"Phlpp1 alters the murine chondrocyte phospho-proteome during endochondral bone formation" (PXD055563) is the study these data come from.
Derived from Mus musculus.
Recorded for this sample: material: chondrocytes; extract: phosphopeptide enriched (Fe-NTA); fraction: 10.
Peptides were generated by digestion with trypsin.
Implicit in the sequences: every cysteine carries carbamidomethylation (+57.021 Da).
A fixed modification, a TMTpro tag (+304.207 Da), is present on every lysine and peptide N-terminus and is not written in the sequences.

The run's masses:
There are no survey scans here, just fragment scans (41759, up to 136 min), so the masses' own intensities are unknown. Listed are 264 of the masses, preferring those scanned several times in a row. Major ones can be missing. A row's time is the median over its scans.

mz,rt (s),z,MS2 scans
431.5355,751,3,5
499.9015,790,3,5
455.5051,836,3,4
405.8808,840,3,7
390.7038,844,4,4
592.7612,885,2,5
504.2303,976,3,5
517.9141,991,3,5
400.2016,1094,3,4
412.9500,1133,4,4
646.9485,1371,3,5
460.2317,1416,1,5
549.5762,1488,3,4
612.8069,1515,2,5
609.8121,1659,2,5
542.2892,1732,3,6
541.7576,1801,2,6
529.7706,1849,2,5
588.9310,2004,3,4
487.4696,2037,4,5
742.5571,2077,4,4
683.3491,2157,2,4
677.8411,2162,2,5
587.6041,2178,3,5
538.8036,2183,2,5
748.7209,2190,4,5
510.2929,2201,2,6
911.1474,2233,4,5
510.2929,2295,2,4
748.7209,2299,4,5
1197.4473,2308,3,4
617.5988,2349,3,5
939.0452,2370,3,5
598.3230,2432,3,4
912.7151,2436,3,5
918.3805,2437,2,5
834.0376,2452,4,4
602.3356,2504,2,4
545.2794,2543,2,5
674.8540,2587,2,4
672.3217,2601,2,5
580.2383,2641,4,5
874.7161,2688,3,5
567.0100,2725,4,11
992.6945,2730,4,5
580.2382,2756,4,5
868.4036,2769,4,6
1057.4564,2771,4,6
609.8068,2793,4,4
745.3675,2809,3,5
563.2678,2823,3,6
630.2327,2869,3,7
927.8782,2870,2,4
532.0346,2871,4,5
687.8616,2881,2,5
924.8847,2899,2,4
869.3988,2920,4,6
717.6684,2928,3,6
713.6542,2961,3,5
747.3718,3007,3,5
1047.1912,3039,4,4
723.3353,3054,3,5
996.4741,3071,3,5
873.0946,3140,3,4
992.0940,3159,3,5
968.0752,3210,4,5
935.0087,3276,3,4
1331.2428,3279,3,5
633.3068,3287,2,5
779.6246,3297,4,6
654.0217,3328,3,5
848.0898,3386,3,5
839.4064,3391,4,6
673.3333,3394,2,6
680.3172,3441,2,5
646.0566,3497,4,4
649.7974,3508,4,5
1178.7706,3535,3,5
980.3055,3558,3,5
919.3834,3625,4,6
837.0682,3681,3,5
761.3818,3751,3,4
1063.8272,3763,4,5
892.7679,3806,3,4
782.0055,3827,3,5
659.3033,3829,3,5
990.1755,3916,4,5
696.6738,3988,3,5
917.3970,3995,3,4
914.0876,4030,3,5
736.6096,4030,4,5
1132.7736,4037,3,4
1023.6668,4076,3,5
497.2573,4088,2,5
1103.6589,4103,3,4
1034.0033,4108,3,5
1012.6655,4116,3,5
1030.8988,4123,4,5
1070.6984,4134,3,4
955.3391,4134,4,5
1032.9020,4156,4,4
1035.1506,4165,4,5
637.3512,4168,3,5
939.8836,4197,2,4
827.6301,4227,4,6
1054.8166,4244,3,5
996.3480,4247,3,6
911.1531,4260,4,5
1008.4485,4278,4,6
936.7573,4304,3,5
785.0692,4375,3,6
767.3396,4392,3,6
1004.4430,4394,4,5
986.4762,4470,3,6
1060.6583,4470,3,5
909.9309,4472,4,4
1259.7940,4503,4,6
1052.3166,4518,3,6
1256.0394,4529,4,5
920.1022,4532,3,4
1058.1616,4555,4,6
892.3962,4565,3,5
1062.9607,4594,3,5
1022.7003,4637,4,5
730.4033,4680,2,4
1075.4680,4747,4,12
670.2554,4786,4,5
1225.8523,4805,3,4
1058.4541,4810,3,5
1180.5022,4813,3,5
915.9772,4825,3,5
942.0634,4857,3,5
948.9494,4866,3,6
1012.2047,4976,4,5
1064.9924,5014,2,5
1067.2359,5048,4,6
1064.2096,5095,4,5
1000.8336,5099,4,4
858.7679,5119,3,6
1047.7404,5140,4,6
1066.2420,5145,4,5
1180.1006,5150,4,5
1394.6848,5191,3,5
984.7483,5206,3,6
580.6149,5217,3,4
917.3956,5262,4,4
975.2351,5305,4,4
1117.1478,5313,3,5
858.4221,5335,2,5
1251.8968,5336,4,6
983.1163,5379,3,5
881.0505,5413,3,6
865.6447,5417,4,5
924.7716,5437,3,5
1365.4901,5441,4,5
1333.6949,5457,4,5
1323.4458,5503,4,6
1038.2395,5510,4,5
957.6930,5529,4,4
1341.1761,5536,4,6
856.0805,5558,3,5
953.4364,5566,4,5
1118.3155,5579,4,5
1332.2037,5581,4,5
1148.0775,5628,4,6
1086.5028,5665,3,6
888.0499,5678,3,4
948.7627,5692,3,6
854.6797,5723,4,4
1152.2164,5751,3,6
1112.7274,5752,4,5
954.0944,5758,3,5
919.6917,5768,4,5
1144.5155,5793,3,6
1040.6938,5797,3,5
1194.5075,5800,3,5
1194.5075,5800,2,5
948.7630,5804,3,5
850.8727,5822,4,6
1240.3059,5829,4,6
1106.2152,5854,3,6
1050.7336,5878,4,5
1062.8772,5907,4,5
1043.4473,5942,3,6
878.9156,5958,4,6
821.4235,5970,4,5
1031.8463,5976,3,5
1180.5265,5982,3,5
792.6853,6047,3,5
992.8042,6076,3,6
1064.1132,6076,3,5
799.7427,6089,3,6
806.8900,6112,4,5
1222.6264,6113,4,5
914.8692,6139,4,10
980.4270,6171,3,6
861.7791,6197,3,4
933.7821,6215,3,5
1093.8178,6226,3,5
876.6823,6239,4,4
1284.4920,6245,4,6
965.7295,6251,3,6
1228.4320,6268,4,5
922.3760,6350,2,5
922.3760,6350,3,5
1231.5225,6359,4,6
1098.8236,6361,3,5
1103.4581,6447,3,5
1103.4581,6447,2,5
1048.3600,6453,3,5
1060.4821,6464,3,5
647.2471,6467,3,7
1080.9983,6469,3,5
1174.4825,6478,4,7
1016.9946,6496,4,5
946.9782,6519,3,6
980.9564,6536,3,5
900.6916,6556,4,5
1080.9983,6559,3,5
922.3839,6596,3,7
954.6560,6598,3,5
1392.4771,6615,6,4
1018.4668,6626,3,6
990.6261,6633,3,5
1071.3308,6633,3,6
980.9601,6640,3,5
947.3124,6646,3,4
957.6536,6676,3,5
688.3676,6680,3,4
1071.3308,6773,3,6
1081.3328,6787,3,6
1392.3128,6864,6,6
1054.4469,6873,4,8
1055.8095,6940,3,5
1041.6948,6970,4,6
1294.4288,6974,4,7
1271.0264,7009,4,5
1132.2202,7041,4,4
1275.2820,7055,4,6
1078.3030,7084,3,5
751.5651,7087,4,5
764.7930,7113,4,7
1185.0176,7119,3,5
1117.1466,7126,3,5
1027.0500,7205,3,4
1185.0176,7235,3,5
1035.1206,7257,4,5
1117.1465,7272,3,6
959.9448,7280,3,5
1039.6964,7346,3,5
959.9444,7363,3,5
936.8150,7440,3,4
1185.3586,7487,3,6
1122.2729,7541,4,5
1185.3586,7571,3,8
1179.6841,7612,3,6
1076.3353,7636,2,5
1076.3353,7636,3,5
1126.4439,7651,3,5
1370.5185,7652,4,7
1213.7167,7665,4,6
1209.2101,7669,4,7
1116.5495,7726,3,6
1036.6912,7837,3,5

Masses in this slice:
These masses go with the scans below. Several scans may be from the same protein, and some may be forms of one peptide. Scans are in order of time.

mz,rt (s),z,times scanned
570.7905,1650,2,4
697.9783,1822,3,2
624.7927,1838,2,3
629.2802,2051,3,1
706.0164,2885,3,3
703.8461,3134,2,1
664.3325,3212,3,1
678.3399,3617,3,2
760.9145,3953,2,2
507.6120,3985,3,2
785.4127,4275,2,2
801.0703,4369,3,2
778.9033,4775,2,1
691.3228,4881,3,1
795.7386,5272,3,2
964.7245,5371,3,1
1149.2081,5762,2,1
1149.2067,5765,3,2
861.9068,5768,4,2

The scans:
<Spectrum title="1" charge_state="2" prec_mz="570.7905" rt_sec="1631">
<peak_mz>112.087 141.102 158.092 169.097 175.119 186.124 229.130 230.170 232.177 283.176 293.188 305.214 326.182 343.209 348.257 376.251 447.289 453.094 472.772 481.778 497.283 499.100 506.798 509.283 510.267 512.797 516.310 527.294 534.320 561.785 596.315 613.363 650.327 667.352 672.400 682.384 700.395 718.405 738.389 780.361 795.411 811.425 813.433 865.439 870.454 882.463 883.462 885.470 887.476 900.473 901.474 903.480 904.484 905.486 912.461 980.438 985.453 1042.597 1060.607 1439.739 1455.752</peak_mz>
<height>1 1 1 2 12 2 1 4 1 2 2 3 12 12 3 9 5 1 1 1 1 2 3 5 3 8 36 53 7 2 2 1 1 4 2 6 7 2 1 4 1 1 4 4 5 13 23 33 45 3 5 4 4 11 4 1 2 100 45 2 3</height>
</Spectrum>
Plausible peptides:
#1 AAS[+79.9663]PSPAR [firm]
Fragment assignments: 175.119 [y1] | 343.209 [y3] | 527.294 [y5] | 376.251 [b1] | 447.289 [b2] | 158.092 [y1-NH3] | 229.130 [y2-NH3] | 326.182 [y3-NH3] | 509.283 [y5-H2O] | 510.267 [y5-NH3] | 596.315 [y6-H3PO4] | 667.352 [y7-H3PO4] | 516.310 [b3-H3PO4] | 613.363 [b4-H3PO4] | 700.395 [b5-H3PO4] | 780.361 [b5-H2O] | 348.257 [a1] | 561.785 [parent-H2O²⁺] | 112.087 [imm(R-NH3)] | 305.214 [whole tag]

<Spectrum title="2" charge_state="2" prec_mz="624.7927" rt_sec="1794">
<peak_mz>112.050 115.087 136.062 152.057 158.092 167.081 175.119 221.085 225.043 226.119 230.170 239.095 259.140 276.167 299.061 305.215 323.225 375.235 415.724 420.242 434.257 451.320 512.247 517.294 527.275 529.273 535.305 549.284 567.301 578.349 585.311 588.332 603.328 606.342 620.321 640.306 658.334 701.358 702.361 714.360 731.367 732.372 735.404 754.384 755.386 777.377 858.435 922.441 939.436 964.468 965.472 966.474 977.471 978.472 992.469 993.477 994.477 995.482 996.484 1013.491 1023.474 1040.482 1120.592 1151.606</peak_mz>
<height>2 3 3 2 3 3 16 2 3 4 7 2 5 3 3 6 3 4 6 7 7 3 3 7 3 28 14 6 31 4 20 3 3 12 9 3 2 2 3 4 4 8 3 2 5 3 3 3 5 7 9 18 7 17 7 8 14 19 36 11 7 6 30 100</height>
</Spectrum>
Plausible peptides:
#1 DEAS[+79.9663]SVTR [tentative]
#2 DEASS[+79.9663]VTR [tentative]
These differ only in where the modification sits.
Fragment assignments (top candidate): 175.119 [y1] | 276.167 [y2] | 375.235 [y3] | 420.242 [b1] | 549.284 [b2] | 620.321 [b3] | 158.092 [y1-NH3] | 259.140 [y2-NH3] | 731.367 [y7-H3PO4] | 305.215 [whole tag]

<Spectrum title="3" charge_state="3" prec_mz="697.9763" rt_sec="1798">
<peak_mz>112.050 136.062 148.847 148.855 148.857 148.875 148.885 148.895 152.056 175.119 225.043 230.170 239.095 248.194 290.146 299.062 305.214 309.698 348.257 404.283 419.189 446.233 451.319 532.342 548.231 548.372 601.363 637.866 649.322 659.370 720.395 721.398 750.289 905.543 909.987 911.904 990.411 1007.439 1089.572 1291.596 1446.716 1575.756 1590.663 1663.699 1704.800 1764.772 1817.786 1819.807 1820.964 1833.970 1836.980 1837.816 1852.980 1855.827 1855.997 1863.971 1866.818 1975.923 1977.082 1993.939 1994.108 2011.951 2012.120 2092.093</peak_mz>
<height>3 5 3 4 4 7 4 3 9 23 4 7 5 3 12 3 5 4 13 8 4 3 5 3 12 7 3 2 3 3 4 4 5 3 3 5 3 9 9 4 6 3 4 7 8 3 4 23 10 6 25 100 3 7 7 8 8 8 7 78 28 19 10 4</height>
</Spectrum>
Plausible peptides:
#1 VQS[+79.9663]QEETRSDEEDR [firm]
Fragment assignments: 175.119 [y1] | 290.146 [y2] | 419.189 [y3] | 548.231 [y4] | 750.289 [y6] | 1007.439 [y8] | 404.283 [b1] | 532.342 [b2] | 990.411 [y8-NH3] | 1590.663 [y13-H3PO4] | 601.363 [b3-H3PO4] | 1446.716 [b10-H3PO4] | 1575.756 [b11-H3PO4] | 1704.800 [b12-H3PO4] | 305.214 [whole tag]

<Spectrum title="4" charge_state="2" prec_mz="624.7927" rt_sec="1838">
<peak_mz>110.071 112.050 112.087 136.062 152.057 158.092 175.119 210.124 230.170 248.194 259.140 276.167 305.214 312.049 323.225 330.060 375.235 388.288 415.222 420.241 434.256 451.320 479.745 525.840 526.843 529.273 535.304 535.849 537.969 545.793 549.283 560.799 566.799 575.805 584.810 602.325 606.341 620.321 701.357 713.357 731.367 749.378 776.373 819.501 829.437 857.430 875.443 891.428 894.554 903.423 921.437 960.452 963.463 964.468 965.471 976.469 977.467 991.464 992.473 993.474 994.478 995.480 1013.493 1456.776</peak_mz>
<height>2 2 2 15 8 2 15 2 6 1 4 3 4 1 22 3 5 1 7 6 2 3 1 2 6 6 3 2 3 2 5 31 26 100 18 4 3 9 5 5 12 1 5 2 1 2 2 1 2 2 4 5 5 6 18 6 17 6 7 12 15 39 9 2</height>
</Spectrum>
Plausible peptides:
#1 DEASS[+79.9663]VTR [fair]
#2 DEAS[+79.9663]SVTR [speculative]
These differ only in where the modification sits.
Fragment assignments (top candidate): 175.119 [y1] | 276.167 [y2] | 375.235 [y3] | 420.241 [b1] | 549.283 [b2] | 620.321 [b3] | 158.092 [y1-NH3] | 259.140 [y2-NH3] | 602.325 [y6-H3PO4] | 731.367 [y7-H3PO4] | 776.373 [b5-H3PO4] | 875.443 [b6-H3PO4] | 575.805 [parent-H3PO4²⁺] | 112.087 [imm(R-NH3)] | 305.214 [whole tag]

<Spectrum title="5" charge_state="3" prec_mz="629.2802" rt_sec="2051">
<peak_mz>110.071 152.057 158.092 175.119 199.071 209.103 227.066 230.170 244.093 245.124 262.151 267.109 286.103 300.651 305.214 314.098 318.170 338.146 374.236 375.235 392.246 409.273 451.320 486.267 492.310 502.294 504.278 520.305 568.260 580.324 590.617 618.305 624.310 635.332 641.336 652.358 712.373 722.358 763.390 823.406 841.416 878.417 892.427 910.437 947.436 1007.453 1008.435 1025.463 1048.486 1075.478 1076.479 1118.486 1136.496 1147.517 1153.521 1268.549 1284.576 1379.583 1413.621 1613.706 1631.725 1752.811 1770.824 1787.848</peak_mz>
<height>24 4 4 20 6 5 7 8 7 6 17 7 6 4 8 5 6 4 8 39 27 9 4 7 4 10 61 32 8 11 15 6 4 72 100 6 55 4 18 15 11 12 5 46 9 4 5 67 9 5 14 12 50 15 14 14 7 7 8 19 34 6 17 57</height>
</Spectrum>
Plausible peptides:
#1 SQDQDS[+79.9663]EAHELSR [firm]
Fragment assignments: 175.119 [y1] | 262.151 [y2] | 375.235 [y3] | 504.278 [y4] | 641.336 [y5] | 712.373 [y6] | 841.416 [y7] | 392.246 [b1] | 520.305 [b2] | 635.332 [b3] | 763.390 [b4] | 878.417 [b5] | 158.092 [y1-NH3] | 245.124 [y2-NH3] | 486.267 [y4-H2O] | 624.310 [y5-NH3] | 823.406 [y7-H2O] | 910.437 [y8-H3PO4] | 1025.463 [y9-H3PO4] | 1153.521 [y10-H3PO4] | 1268.549 [y11-H3PO4] | 502.294 [b2-H2O] | 618.305 [b3-NH3] | 947.436 [b6-H3PO4] | 1076.479 [b7-H3PO4] | 1147.517 [b8-H3PO4] | 1284.576 [b9-H3PO4] | 1413.621 [b10-H3PO4] | 492.310 [a2] | 209.103 [AH internal] | 244.093 [QD internal] | 267.109 [HE internal] | 338.146 [EAH internal] | 110.071 [imm(H)] | 305.214 [whole tag]

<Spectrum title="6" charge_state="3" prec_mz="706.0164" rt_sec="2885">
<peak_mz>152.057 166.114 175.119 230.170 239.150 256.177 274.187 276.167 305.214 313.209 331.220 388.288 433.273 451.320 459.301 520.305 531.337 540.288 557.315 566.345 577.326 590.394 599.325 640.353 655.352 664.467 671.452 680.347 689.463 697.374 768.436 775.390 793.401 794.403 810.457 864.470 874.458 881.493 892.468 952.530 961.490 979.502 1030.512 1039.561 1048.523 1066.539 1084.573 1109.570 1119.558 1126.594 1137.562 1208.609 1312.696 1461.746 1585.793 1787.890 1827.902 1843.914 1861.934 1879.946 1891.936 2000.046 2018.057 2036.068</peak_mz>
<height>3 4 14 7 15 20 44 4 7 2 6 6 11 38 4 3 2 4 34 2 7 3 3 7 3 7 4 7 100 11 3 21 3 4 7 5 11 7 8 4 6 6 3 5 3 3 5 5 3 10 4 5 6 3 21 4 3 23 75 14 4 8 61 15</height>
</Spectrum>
Plausible peptides:
#1 QSGESVSSAALGT[+79.9663]PERR [firm]
Fragment assignments: 175.119 [y1] | 331.220 [y2] | 166.114 [y2²⁺] | 557.315 [y4] | 433.273 [b1] | 520.305 [b2] | 577.326 [b3] | 793.401 [b5] | 892.468 [b6] | 979.502 [b7] | 1066.539 [b8] | 1137.562 [b9] | 1208.609 [b10] | 313.209 [y2-H2O] | 540.288 [y4-NH3] | 640.353 [y5-H3PO4] | 697.374 [y6-H3PO4] | 810.457 [y7-H3PO4] | 881.493 [y8-H3PO4] | 952.530 [y9-H3PO4] | 1039.561 [y10-H3PO4] | 1126.594 [y11-H3PO4] | 1312.696 [y13-H3PO4] | 1585.793 [y16-H3PO4] | 775.390 [b5-H2O] | 874.458 [b6-H2O] | 961.490 [b7-H2O] | 1048.523 [b8-H2O] | 1119.558 [b9-H2O] | 1461.746 [b13-H3PO4] | 864.470 [a6] | 1109.570 [a9] | 305.214 [whole tag]

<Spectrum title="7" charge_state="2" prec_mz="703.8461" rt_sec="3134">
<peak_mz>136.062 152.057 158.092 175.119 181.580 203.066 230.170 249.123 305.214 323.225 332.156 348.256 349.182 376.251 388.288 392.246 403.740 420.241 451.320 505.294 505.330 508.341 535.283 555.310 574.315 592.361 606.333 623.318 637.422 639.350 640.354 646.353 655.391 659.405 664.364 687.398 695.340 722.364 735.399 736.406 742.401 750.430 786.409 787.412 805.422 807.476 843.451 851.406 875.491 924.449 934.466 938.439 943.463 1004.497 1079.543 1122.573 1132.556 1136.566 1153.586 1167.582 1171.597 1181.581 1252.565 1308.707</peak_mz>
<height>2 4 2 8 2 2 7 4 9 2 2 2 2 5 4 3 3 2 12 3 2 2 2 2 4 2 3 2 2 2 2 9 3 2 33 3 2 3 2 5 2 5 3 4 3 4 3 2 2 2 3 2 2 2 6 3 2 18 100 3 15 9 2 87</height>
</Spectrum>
Plausible peptides:
#1 AES[+79.9663]LSSVSSR [good]
Fragment assignments: 175.119 [y1] | 349.182 [y3] | 535.283 [y5] | 735.399 [y7] | 376.251 [b1] | 505.294 [b2] | 158.092 [y1-NH3] | 332.156 [y3-NH3] | 574.315 [b3-H3PO4] | 687.398 [b4-H3PO4] | 348.256 [a1] | 305.214 [whole tag]

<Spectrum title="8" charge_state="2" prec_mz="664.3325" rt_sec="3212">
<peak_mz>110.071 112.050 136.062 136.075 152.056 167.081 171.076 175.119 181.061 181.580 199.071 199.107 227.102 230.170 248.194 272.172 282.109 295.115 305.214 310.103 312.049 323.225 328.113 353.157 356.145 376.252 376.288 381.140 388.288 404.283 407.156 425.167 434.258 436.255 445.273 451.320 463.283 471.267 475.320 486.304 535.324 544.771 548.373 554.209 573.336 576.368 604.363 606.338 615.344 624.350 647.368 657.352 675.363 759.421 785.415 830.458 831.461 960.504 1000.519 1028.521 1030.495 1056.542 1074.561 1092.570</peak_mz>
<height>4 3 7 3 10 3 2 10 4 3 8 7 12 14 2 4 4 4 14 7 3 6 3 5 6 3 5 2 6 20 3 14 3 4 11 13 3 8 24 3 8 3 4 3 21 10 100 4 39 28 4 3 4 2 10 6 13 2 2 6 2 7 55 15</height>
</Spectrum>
Plausible peptides:
#1 AS[+79.9663]PDSPLTR [firm]
Fragment assignments: 175.119 [y1] | 486.304 [y4] | 573.336 [y5] | 785.415 [y7] | 376.252 [b1] | 445.273 [b2-H3PO4] | 657.352 [b4-H3PO4] | 615.344 [parent-H3PO4²⁺] | 305.214 [whole tag]

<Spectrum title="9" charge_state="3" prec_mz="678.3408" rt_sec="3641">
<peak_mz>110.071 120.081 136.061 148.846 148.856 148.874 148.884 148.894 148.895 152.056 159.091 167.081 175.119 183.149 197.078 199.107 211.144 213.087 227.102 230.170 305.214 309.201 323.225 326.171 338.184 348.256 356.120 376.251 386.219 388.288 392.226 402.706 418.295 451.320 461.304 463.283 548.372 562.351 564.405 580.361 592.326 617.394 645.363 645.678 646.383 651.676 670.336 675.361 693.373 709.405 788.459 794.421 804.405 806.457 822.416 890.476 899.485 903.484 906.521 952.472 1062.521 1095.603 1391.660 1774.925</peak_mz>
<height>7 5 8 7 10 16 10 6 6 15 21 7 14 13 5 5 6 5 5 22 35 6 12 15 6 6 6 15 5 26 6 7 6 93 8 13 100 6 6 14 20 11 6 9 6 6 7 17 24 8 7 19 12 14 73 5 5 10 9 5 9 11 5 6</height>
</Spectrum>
Plausible peptides:
#1 ASETEPLDGNS[+79.9663]PK [firm]
Fragment assignments: 451.320 [y1] | 548.372 [y2] | 376.251 [b1] | 463.283 [b2] | 592.326 [b3] | 693.373 [b4] | 822.416 [b5] | 617.394 [y3-H3PO4] | 309.201 [y3-H3PO4²⁺] | 788.459 [y5-H3PO4] | 903.484 [y6-H3PO4] | 675.361 [b4-H2O] | 804.405 [b5-H2O] | 348.256 [a1] | 794.421 [a5] | 645.678 [parent-H3PO4³⁺] | 183.149 [PL-CO internal] | 199.107 [EP-CO internal] | 211.144 [PL internal] | 227.102 [EP internal] | 326.171 [PLD internal] | 305.214 [whole tag]

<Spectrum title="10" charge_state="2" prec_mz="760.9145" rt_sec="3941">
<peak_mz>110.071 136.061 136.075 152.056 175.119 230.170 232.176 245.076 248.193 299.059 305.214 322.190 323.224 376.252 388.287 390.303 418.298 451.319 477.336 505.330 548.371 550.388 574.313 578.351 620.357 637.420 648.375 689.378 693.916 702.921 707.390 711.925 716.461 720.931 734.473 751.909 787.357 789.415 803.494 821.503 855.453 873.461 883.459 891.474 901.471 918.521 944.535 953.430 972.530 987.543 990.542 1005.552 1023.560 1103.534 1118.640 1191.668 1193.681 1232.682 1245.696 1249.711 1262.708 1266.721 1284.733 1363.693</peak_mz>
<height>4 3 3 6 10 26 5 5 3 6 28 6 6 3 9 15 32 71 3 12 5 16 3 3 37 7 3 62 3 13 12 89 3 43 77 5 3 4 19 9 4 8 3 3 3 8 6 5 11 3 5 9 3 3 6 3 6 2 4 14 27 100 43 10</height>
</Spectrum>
Plausible peptides:
#1 LSDS[+79.9663]PSVK [firm]
Fragment assignments: 451.319 [y1] | 550.388 [y2] | 637.420 [y3] | 734.473 [y4] | 901.471 [y5] | 1103.534 [y7] | 418.298 [b1] | 505.330 [b2] | 620.357 [b3] | 787.357 [b4] | 716.461 [y4-H2O] | 803.494 [y5-H3PO4] | 883.459 [y5-H2O] | 918.521 [y6-H3PO4] | 1005.552 [y7-H3PO4] | 689.378 [b4-H3PO4] | 873.461 [b6-H3PO4] | 953.430 [b6-H2O] | 972.530 [b7-H3PO4] | 390.303 [a1] | 477.336 [a2] | 711.925 [parent-H3PO4²⁺] | 751.909 [parent-H2O²⁺] | 305.214 [whole tag]

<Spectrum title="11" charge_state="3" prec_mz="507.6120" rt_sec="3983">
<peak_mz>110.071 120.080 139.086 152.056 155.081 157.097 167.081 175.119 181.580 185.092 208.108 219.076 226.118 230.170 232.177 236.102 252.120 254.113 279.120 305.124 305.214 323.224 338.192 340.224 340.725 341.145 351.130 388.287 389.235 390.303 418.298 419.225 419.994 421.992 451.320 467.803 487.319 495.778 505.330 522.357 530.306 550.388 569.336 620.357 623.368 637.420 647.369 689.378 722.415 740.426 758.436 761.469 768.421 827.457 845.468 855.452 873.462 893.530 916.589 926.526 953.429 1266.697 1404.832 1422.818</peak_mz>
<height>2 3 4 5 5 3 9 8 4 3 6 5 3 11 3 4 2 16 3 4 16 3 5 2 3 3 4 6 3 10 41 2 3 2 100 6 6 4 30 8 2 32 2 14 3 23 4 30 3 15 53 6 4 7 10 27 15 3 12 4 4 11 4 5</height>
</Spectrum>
The same neutral mass as scan 10, in a different charge state. Recurring here: that scan's b1, b2, b3, y1, y2 and y3.
Plausible peptides:
#1 LSDS[+79.9663]PSVK [firm]
Fragment assignments: 451.320 [y1] | 550.388 [y2] | 637.420 [y3] | 418.298 [b1] | 505.330 [b2] | 620.357 [b3] | 487.319 [b2-H2O] | 689.378 [b4-H3PO4] | 873.462 [b6-H3PO4] | 953.429 [b6-H2O] | 390.303 [a1] | 157.097 [PS-CO internal] | 167.081 [PS-H2O internal] | 185.092 [PS internal] | 305.214 [whole tag]

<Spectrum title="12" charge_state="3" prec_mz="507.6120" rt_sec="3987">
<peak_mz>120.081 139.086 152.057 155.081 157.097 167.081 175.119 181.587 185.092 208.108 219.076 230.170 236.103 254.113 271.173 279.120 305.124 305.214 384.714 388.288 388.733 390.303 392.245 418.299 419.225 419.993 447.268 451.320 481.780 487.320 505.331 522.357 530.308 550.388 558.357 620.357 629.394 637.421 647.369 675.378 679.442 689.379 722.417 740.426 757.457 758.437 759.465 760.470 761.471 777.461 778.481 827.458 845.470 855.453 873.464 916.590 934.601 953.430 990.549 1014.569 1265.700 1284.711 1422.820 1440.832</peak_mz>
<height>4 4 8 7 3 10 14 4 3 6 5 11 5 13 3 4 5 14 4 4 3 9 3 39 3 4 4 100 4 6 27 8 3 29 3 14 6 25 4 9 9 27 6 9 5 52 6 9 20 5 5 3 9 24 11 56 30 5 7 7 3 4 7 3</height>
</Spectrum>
The same precursor as scan 11 and at about the same time. Shared peaks include scan 11's b1, b2, b3, y1, y2 and y3.
Plausible peptides:
#1 LSDS[+79.9663]PSVK [firm]
Fragment assignments: 451.320 [y1] | 550.388 [y2] | 637.421 [y3] | 418.299 [b1] | 505.331 [b2] | 620.357 [b3] | 487.320 [b2-H2O] | 689.379 [b4-H3PO4] | 873.464 [b6-H3PO4] | 953.430 [b6-H2O] | 390.303 [a1] | 305.214 [whole tag]

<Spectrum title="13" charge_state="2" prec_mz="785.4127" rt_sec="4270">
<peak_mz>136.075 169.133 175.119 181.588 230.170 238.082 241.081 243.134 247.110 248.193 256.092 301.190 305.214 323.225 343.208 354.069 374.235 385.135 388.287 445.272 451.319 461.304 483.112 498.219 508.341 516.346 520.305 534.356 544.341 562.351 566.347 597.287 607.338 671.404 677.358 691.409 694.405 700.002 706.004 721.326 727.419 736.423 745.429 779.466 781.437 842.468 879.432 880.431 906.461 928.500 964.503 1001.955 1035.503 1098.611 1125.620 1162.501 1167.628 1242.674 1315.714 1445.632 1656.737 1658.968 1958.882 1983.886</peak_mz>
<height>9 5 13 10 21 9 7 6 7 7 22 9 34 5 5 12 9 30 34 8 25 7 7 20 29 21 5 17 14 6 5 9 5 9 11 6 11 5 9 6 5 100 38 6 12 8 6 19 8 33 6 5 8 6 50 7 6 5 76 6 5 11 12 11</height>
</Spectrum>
Plausible peptides:
#1 S[+79.9663]AVFSGEGK [firm]
Fragment assignments: 451.319 [y1] | 508.341 [y2] | 694.405 [y4] | 781.437 [y5] | 928.500 [y6] | 1098.611 [y8] | 445.272 [b2-H3PO4] | 544.341 [b3-H3PO4] | 691.409 [b4-H3PO4] | 964.503 [b7-H3PO4] | 736.423 [parent-H3PO4²⁺] | 305.214 [whole tag]

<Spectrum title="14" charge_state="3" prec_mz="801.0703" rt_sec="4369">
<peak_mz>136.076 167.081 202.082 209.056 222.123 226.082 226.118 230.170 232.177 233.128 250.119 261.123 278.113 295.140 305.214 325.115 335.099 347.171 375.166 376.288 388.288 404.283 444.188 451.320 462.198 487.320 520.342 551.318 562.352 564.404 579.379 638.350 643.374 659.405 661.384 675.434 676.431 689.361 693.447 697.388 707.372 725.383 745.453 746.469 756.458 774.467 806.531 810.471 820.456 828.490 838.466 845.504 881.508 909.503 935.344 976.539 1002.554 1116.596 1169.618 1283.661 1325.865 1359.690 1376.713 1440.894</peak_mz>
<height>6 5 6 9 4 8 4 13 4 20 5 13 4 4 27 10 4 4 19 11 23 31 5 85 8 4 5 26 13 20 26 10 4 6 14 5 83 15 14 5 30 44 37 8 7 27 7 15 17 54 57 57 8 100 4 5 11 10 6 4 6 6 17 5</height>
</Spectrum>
Plausible peptides:
#1 VM[+15.9949]SSLAPYNSSTS[+79.9663]PQK [good]
Fragment assignments: 451.320 [y1] | 579.379 [y2] | 676.431 [y3] | 404.283 [b1] | 551.318 [b2] | 638.350 [b3] | 725.383 [b4] | 838.466 [b5] | 909.503 [b6] | 1169.618 [b8] | 1283.661 [b9] | 562.352 [y2-NH3] | 659.405 [y3-NH3] | 745.453 [y4-H3PO4] | 487.320 [b2-CH4SO] | 661.384 [b4-CH4SO] | 707.372 [b4-H2O] | 774.467 [b5-CH4SO] | 820.456 [b5-H2O] | 845.504 [b6-CH4SO] | 376.288 [a1] | 697.388 [a4] | 810.471 [a5] | 881.508 [a6] | 202.082 [NS internal] | 226.118 [PQ internal] | 233.128 [PY-CO internal] | 250.119 [YN-CO internal] | 261.123 [PY internal] | 278.113 [YN internal] | 375.166 [PYN internal] | 462.198 [PYNS internal] | 136.076 [imm(Y)] | 305.214 [whole tag]

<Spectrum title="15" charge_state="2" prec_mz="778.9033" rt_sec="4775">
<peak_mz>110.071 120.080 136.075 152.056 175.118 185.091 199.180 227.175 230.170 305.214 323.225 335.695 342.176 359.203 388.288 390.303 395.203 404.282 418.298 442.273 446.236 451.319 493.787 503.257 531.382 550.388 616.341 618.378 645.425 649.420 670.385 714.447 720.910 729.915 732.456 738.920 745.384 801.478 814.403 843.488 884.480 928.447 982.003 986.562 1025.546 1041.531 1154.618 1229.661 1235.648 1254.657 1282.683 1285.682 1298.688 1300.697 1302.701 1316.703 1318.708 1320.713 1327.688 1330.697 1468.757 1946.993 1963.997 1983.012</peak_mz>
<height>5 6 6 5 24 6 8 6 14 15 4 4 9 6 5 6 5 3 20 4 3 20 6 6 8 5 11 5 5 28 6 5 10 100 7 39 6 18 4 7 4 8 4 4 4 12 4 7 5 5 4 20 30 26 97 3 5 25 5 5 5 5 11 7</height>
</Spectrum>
Plausible peptides:
#1 LINS[+79.9663]ELGSPSR [firm]
Fragment assignments: 175.118 [y1] | 359.203 [y3] | 446.236 [y4] | 503.257 [y5] | 616.341 [y6] | 745.384 [y7] | 418.298 [b1] | 531.382 [b2] | 645.425 [b3] | 342.176 [y3-NH3] | 814.403 [y8-H3PO4] | 928.447 [y9-H3PO4] | 1041.531 [y10-H3PO4] | 714.447 [b4-H3PO4] | 843.488 [b5-H3PO4] | 390.303 [a1] | 729.915 [parent-H3PO4²⁺] | 305.214 [whole tag]

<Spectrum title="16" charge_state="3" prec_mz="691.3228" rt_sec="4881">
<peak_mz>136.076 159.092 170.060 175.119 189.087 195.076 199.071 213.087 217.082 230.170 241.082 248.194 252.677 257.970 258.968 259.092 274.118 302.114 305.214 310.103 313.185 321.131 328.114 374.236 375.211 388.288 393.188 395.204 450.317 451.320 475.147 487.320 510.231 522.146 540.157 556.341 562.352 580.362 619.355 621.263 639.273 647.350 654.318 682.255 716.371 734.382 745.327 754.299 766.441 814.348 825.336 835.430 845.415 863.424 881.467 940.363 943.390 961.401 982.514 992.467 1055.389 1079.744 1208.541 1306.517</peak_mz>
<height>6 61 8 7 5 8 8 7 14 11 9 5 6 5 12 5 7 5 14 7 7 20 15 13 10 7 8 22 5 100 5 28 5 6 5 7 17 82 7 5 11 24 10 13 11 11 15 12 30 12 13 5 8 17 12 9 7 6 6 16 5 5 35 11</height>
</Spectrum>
Plausible peptides:
#1 S[+79.9663]LCSEETDWEK [firm]
Fragment assignments: 451.320 [y1] | 580.362 [y2] | 766.441 [y3] | 881.467 [y4] | 982.514 [y5] | 745.327 [b3] | 961.401 [b5] | 1306.517 [b8] | 562.352 [y2-H2O] | 375.211 [y3-NH3²⁺] | 487.320 [b2-H3PO4] | 647.350 [b3-H3PO4] | 734.382 [b4-H3PO4] | 814.348 [b4-H2O] | 863.424 [b5-H3PO4] | 943.390 [b5-H2O] | 992.467 [b6-H3PO4] | 1208.541 [b8-H3PO4] | 189.087 [SE-CO internal] | 199.071 [SE-H2O internal] | 217.082 [SE internal] | 241.082 [EE-H2O internal] | 259.092 [EE internal] | 274.118 [DW-CO internal] | 302.114 [DW internal] | 159.092 [imm(W)] | 305.214 [whole tag]

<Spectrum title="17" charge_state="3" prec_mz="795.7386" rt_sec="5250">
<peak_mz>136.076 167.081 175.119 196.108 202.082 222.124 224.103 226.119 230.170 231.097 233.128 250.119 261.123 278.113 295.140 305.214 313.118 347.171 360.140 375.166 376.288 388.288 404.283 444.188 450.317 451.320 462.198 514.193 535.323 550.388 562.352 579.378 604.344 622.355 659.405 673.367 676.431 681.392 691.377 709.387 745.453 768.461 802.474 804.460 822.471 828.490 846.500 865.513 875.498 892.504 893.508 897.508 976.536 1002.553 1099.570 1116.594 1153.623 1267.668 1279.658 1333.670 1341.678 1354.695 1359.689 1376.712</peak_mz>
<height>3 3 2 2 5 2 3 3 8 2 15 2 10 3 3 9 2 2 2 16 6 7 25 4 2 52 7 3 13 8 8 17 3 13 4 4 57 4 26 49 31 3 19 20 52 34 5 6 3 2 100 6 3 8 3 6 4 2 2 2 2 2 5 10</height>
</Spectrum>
Compared with scan 14, this peptide measures about 16.00 Da lighter. Recurring here: that scan's b1, y1, y2 and y3. Shifted by that mass: that scan's b2 to 535.323, b3 to 622.355, b4 to 709.387, b5 to 822.471, b6 to 893.508.
Plausible peptides:
#1 VMSSLAPYNSSTS[+79.9663]PQK [good]
Fragment assignments: 451.320 [y1] | 579.378 [y2] | 676.431 [y3] | 404.283 [b1] | 535.323 [b2] | 622.355 [b3] | 709.387 [b4] | 822.471 [b5] | 893.508 [b6] | 1153.623 [b8] | 1267.668 [b9] | 1354.695 [b10] | 562.352 [y2-NH3] | 659.405 [y3-NH3] | 745.453 [y4-H3PO4] | 846.500 [y5-H3PO4] | 604.344 [b3-H2O] | 691.377 [b4-H2O] | 804.460 [b5-H2O] | 875.498 [b6-H2O] | 376.288 [a1] | 681.392 [a4] | 865.513 [a6] | 202.082 [NS internal] | 226.119 [PQ internal] | 233.128 [PY-CO internal] | 250.119 [YN-CO internal] | 261.123 [PY internal] | 278.113 [YN internal] | 375.166 [PYN internal] | 462.198 [PYNS internal] | 136.076 [imm(Y)] | 305.214 [whole tag]

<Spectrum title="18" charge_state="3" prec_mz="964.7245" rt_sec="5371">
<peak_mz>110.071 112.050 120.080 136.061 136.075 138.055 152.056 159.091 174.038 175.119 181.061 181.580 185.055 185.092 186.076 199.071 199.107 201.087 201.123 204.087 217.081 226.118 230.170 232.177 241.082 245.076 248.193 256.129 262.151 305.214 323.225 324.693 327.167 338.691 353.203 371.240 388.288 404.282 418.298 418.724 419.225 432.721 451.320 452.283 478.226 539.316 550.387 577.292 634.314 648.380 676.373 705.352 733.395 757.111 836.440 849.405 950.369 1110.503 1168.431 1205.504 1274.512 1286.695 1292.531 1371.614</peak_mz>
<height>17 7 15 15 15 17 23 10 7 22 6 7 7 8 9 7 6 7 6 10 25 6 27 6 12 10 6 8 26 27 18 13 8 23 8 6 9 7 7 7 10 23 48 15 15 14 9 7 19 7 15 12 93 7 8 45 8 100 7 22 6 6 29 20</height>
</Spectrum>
Plausible peptides:
#1 FSHGMMDFNMSGDS[+79.9663]DGSAGVSESR [good]
Fragment assignments: 175.119 [y1] | 262.151 [y2] | 478.226 [y4] | 577.292 [y5] | 634.314 [y6] | 705.352 [y7] | 849.405 [y9] | 452.283 [b1] | 539.316 [b2] | 676.373 [b3] | 338.691 [b3²⁺] | 733.395 [b4] | 432.721 [b5²⁺] | 1110.503 [b7] | 1371.614 [b9] | 1205.504 [y13-H3PO4] | 1292.531 [y14-H3PO4] | 1168.431 [y22-H2O²⁺] | 648.380 [a3] | 199.071 [SE-H2O internal] | 217.081 [SE internal] | 110.071 [imm(H)] | 120.080 [imm(F)] | 305.214 [whole tag]

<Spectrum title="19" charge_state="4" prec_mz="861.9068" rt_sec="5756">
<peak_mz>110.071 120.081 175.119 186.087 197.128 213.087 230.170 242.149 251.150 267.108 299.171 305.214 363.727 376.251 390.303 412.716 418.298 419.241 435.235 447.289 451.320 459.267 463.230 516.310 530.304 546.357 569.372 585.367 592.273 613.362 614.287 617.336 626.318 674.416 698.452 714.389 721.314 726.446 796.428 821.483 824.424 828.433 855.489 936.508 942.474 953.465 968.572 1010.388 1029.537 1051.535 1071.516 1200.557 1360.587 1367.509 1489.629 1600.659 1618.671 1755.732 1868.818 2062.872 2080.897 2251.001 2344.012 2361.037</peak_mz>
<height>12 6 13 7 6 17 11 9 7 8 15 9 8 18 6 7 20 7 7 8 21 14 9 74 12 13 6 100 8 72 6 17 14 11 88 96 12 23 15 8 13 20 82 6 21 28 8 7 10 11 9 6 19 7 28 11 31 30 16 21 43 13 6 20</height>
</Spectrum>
Plausible peptides:
#1 AAS[+79.9663]PLELQGLPDLHEECEENNPSAGNLR [firm]
Fragment assignments: 175.119 [y1] | 459.267 [y4] | 530.304 [y5] | 617.336 [y6] | 714.389 [y7] | 828.433 [y8] | 942.474 [y9] | 1071.516 [y10] | 1200.557 [y11] | 1360.587 [y12] | 1489.629 [y13] | 1618.671 [y14] | 1755.732 [y15] | 1868.818 [y16] | 2080.897 [y18] | 2251.001 [y20] | 376.251 [b1] | 447.289 [b2] | 614.287 [b3] | 824.424 [b5] | 953.465 [b6] | 463.230 [y9-NH3²⁺] | 592.273 [y11-NH3²⁺] | 1600.659 [y14-H2O] | 2062.872 [y18-H2O] | 2361.037 [y21-H2O] | 516.310 [b3-H3PO4] | 613.362 [b4-H3PO4] | 726.446 [b5-H3PO4] | 855.489 [b6-H3PO4] | 968.572 [b7-H3PO4] | 796.428 [a5] | 186.087 [QG internal] | 213.087 [PD internal] | 242.149 [LQ internal] | 251.150 [LH internal] | 267.108 [HE internal] | 299.171 [LQG internal] | 721.314 [PDLHEE internal] | 110.071 [imm(H)] | 305.214 [whole tag]

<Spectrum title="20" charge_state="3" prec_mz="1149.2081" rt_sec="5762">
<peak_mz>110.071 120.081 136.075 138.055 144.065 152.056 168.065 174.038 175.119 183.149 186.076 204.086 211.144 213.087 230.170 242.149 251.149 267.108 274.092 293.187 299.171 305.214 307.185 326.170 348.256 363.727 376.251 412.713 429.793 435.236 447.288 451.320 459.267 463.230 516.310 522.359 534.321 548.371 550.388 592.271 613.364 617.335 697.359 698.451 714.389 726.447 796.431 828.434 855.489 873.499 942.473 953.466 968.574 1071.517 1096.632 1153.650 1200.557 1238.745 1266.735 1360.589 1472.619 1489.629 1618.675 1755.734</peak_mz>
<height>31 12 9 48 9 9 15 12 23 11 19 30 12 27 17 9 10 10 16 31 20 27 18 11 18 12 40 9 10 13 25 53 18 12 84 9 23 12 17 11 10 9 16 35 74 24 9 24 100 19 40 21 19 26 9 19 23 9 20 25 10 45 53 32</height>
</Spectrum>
Plausible peptides:
#1 AAS[+79.9663]PLELQGLPDLHEECEENNPSAGNLR picked at isotope +1 [firm]
Fragment assignments: 175.119 [y1] | 459.267 [y4] | 617.335 [y6] | 714.389 [y7] | 828.434 [y8] | 942.473 [y9] | 1071.517 [y10] | 1200.557 [y11] | 1360.589 [y12] | 1489.629 [y13] | 1618.675 [y14] | 1755.734 [y15] | 376.251 [b1] | 447.288 [b2] | 953.466 [b6] | 697.359 [y7-NH3] | 463.230 [y9-NH3²⁺] | 592.271 [y11-NH3²⁺] | 516.310 [b3-H3PO4] | 613.364 [b4-H3PO4] | 726.447 [b5-H3PO4] | 855.489 [b6-H3PO4] | 968.574 [b7-H3PO4] | 1096.632 [b8-H3PO4] | 1153.650 [b9-H3PO4] | 1266.735 [b10-H3PO4] | 348.256 [a1] | 183.149 [PL-CO internal] | 211.144 [PL internal] | 213.087 [PD internal] | 242.149 [LQ internal] | 251.149 [LH internal] | 267.108 [HE internal] | 299.171 [LQG internal] | 326.170 [LPD internal] | 110.071 [imm(H)] | 305.214 [whole tag]

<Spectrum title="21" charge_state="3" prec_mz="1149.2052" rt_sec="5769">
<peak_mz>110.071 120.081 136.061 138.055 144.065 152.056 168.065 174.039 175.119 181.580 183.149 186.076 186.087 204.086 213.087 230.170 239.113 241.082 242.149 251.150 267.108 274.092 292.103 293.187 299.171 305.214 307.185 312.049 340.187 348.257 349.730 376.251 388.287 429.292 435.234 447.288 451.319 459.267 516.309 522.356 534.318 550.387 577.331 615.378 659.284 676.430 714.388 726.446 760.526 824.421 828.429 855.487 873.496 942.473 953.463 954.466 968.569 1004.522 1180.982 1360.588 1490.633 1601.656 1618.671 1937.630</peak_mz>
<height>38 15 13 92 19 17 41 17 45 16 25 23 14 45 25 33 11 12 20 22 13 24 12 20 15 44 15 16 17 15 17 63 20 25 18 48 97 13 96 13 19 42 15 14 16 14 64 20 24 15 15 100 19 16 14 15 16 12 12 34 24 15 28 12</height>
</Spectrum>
Plausible peptides:
#1 AAS[+79.9663]PLELQGLPDLHEECEENNPSAGNLR picked at isotope +1 [good]
Fragment assignments: 175.119 [y1] | 459.267 [y4] | 714.388 [y7] | 828.429 [y8] | 942.473 [y9] | 1360.588 [y12] | 1618.671 [y14] | 376.251 [b1] | 447.288 [b2] | 824.421 [b5] | 953.463 [b6] | 1601.656 [y14-NH3] | 516.309 [b3-H3PO4] | 726.446 [b5-H3PO4] | 855.487 [b6-H3PO4] | 968.569 [b7-H3PO4] | 348.257 [a1] | 299.171 [LQG internal] | 340.187 [PLE internal] | 110.071 [imm(H)] | 305.214 [whole tag] | 954.466 [b6 13C]

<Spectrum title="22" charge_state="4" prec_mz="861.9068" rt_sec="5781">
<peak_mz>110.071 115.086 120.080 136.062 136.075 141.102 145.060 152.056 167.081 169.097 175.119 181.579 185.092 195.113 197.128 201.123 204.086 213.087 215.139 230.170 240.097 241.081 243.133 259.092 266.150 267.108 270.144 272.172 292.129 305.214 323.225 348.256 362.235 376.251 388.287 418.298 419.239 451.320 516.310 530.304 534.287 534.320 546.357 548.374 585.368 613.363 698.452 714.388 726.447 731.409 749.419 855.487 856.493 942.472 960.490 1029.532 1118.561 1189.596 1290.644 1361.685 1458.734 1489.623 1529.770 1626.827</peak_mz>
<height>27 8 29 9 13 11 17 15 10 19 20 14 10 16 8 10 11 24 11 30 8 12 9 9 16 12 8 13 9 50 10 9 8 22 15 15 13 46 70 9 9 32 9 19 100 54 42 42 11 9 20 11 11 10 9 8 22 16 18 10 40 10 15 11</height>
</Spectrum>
The same precursor as scan 19 and at about the same time. Shared peaks include that scan's b1, y1, y5, y7, y9 and y13.
Plausible peptides:
#1 AAS[+79.9663]PLELQGLPDLHEECEENNPSAGNLR [good]
Fragment assignments: 175.119 [y1] | 530.304 [y5] | 714.388 [y7] | 942.472 [y9] | 1489.623 [y13] | 376.251 [b1] | 516.310 [b3-H3PO4] | 613.363 [b4-H3PO4] | 726.447 [b5-H3PO4] | 855.487 [b6-H3PO4] | 348.256 [a1] | 110.071 [imm(H)] | 305.214 [whole tag] | 856.493 [b6-H3PO4 13C]

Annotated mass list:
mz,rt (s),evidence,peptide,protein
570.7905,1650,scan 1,AAS[+79.9663]PSPAR,Camsap3 (or a close relative)
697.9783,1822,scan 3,VQS[+79.9663]QEETRSDEEDR,Zc3h18
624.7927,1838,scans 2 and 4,DEASS[+79.9663]VTR (site uncertain),Zc3h18
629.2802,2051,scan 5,SQDQDS[+79.9663]EAHELSR,Zc3h18
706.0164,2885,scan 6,QSGESVSSAALGT[+79.9663]PERR,Sox5
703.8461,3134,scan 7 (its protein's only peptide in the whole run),AES[+79.9663]LSSVSSR,Kif26b (rests on one peptide)
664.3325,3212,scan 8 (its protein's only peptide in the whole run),AS[+79.9663]PDSPLTR,Axin2 (rests on one peptide)
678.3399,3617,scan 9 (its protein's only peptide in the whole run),ASETEPLDGNS[+79.9663]PK,Gramd1c (rests on one peptide)
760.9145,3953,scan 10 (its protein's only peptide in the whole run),LSDS[+79.9663]PSVK,Poldip3 (rests on one peptide)
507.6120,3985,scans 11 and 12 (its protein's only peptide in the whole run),LSDS[+79.9663]PSVK,Poldip3 (rests on one peptide)
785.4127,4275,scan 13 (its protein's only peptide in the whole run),S[+79.9663]AVFSGEGK,Plekha6 (rests on one peptide)
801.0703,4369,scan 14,VM[+15.9949]SSLAPYNSSTS[+79.9663]PQK,a variant or close relative of Sox5
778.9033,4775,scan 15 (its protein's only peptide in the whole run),LINS[+79.9663]ELGSPSR,Hgsnat (rests on one peptide)
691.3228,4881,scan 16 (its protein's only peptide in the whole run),S[+79.9663]LCSEETDWEK,gag-pol (rests on one peptide)
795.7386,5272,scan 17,VMSSLAPYNSSTS[+79.9663]PQK,a variant or close relative of Sox5
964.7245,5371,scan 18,FSHGMMDFNMSGDS[+79.9663]DGSAGVSESR,Sox5
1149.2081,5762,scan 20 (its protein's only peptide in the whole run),AAS[+79.9663]PLELQGLPDLHEECEENNPSAGNLR picked at isotope +1,Net1 (rests on one peptide)
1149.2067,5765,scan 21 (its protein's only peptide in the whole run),AAS[+79.9663]PLELQGLPDLHEECEENNPSAGNLR picked at isotope +1,Net1 (rests on one peptide)
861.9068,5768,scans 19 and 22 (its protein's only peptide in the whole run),AAS[+79.9663]PLELQGLPDLHEECEENNPSAGNLR,Net1 (rests on one peptide)

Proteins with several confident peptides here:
- Scans 2, 3, 4 and 5: 3 peptides of Zinc finger CCCH domain-containing protein 18 (Zc3h18, Q0P678). These scans cover residues 56-69, 75-87 and 110-117 of its 948 residues.
- Scans 6, 14, 17 and 18: 3 peptides of Transcription factor SOX-5 (Sox5, P35710) or of its close relatives.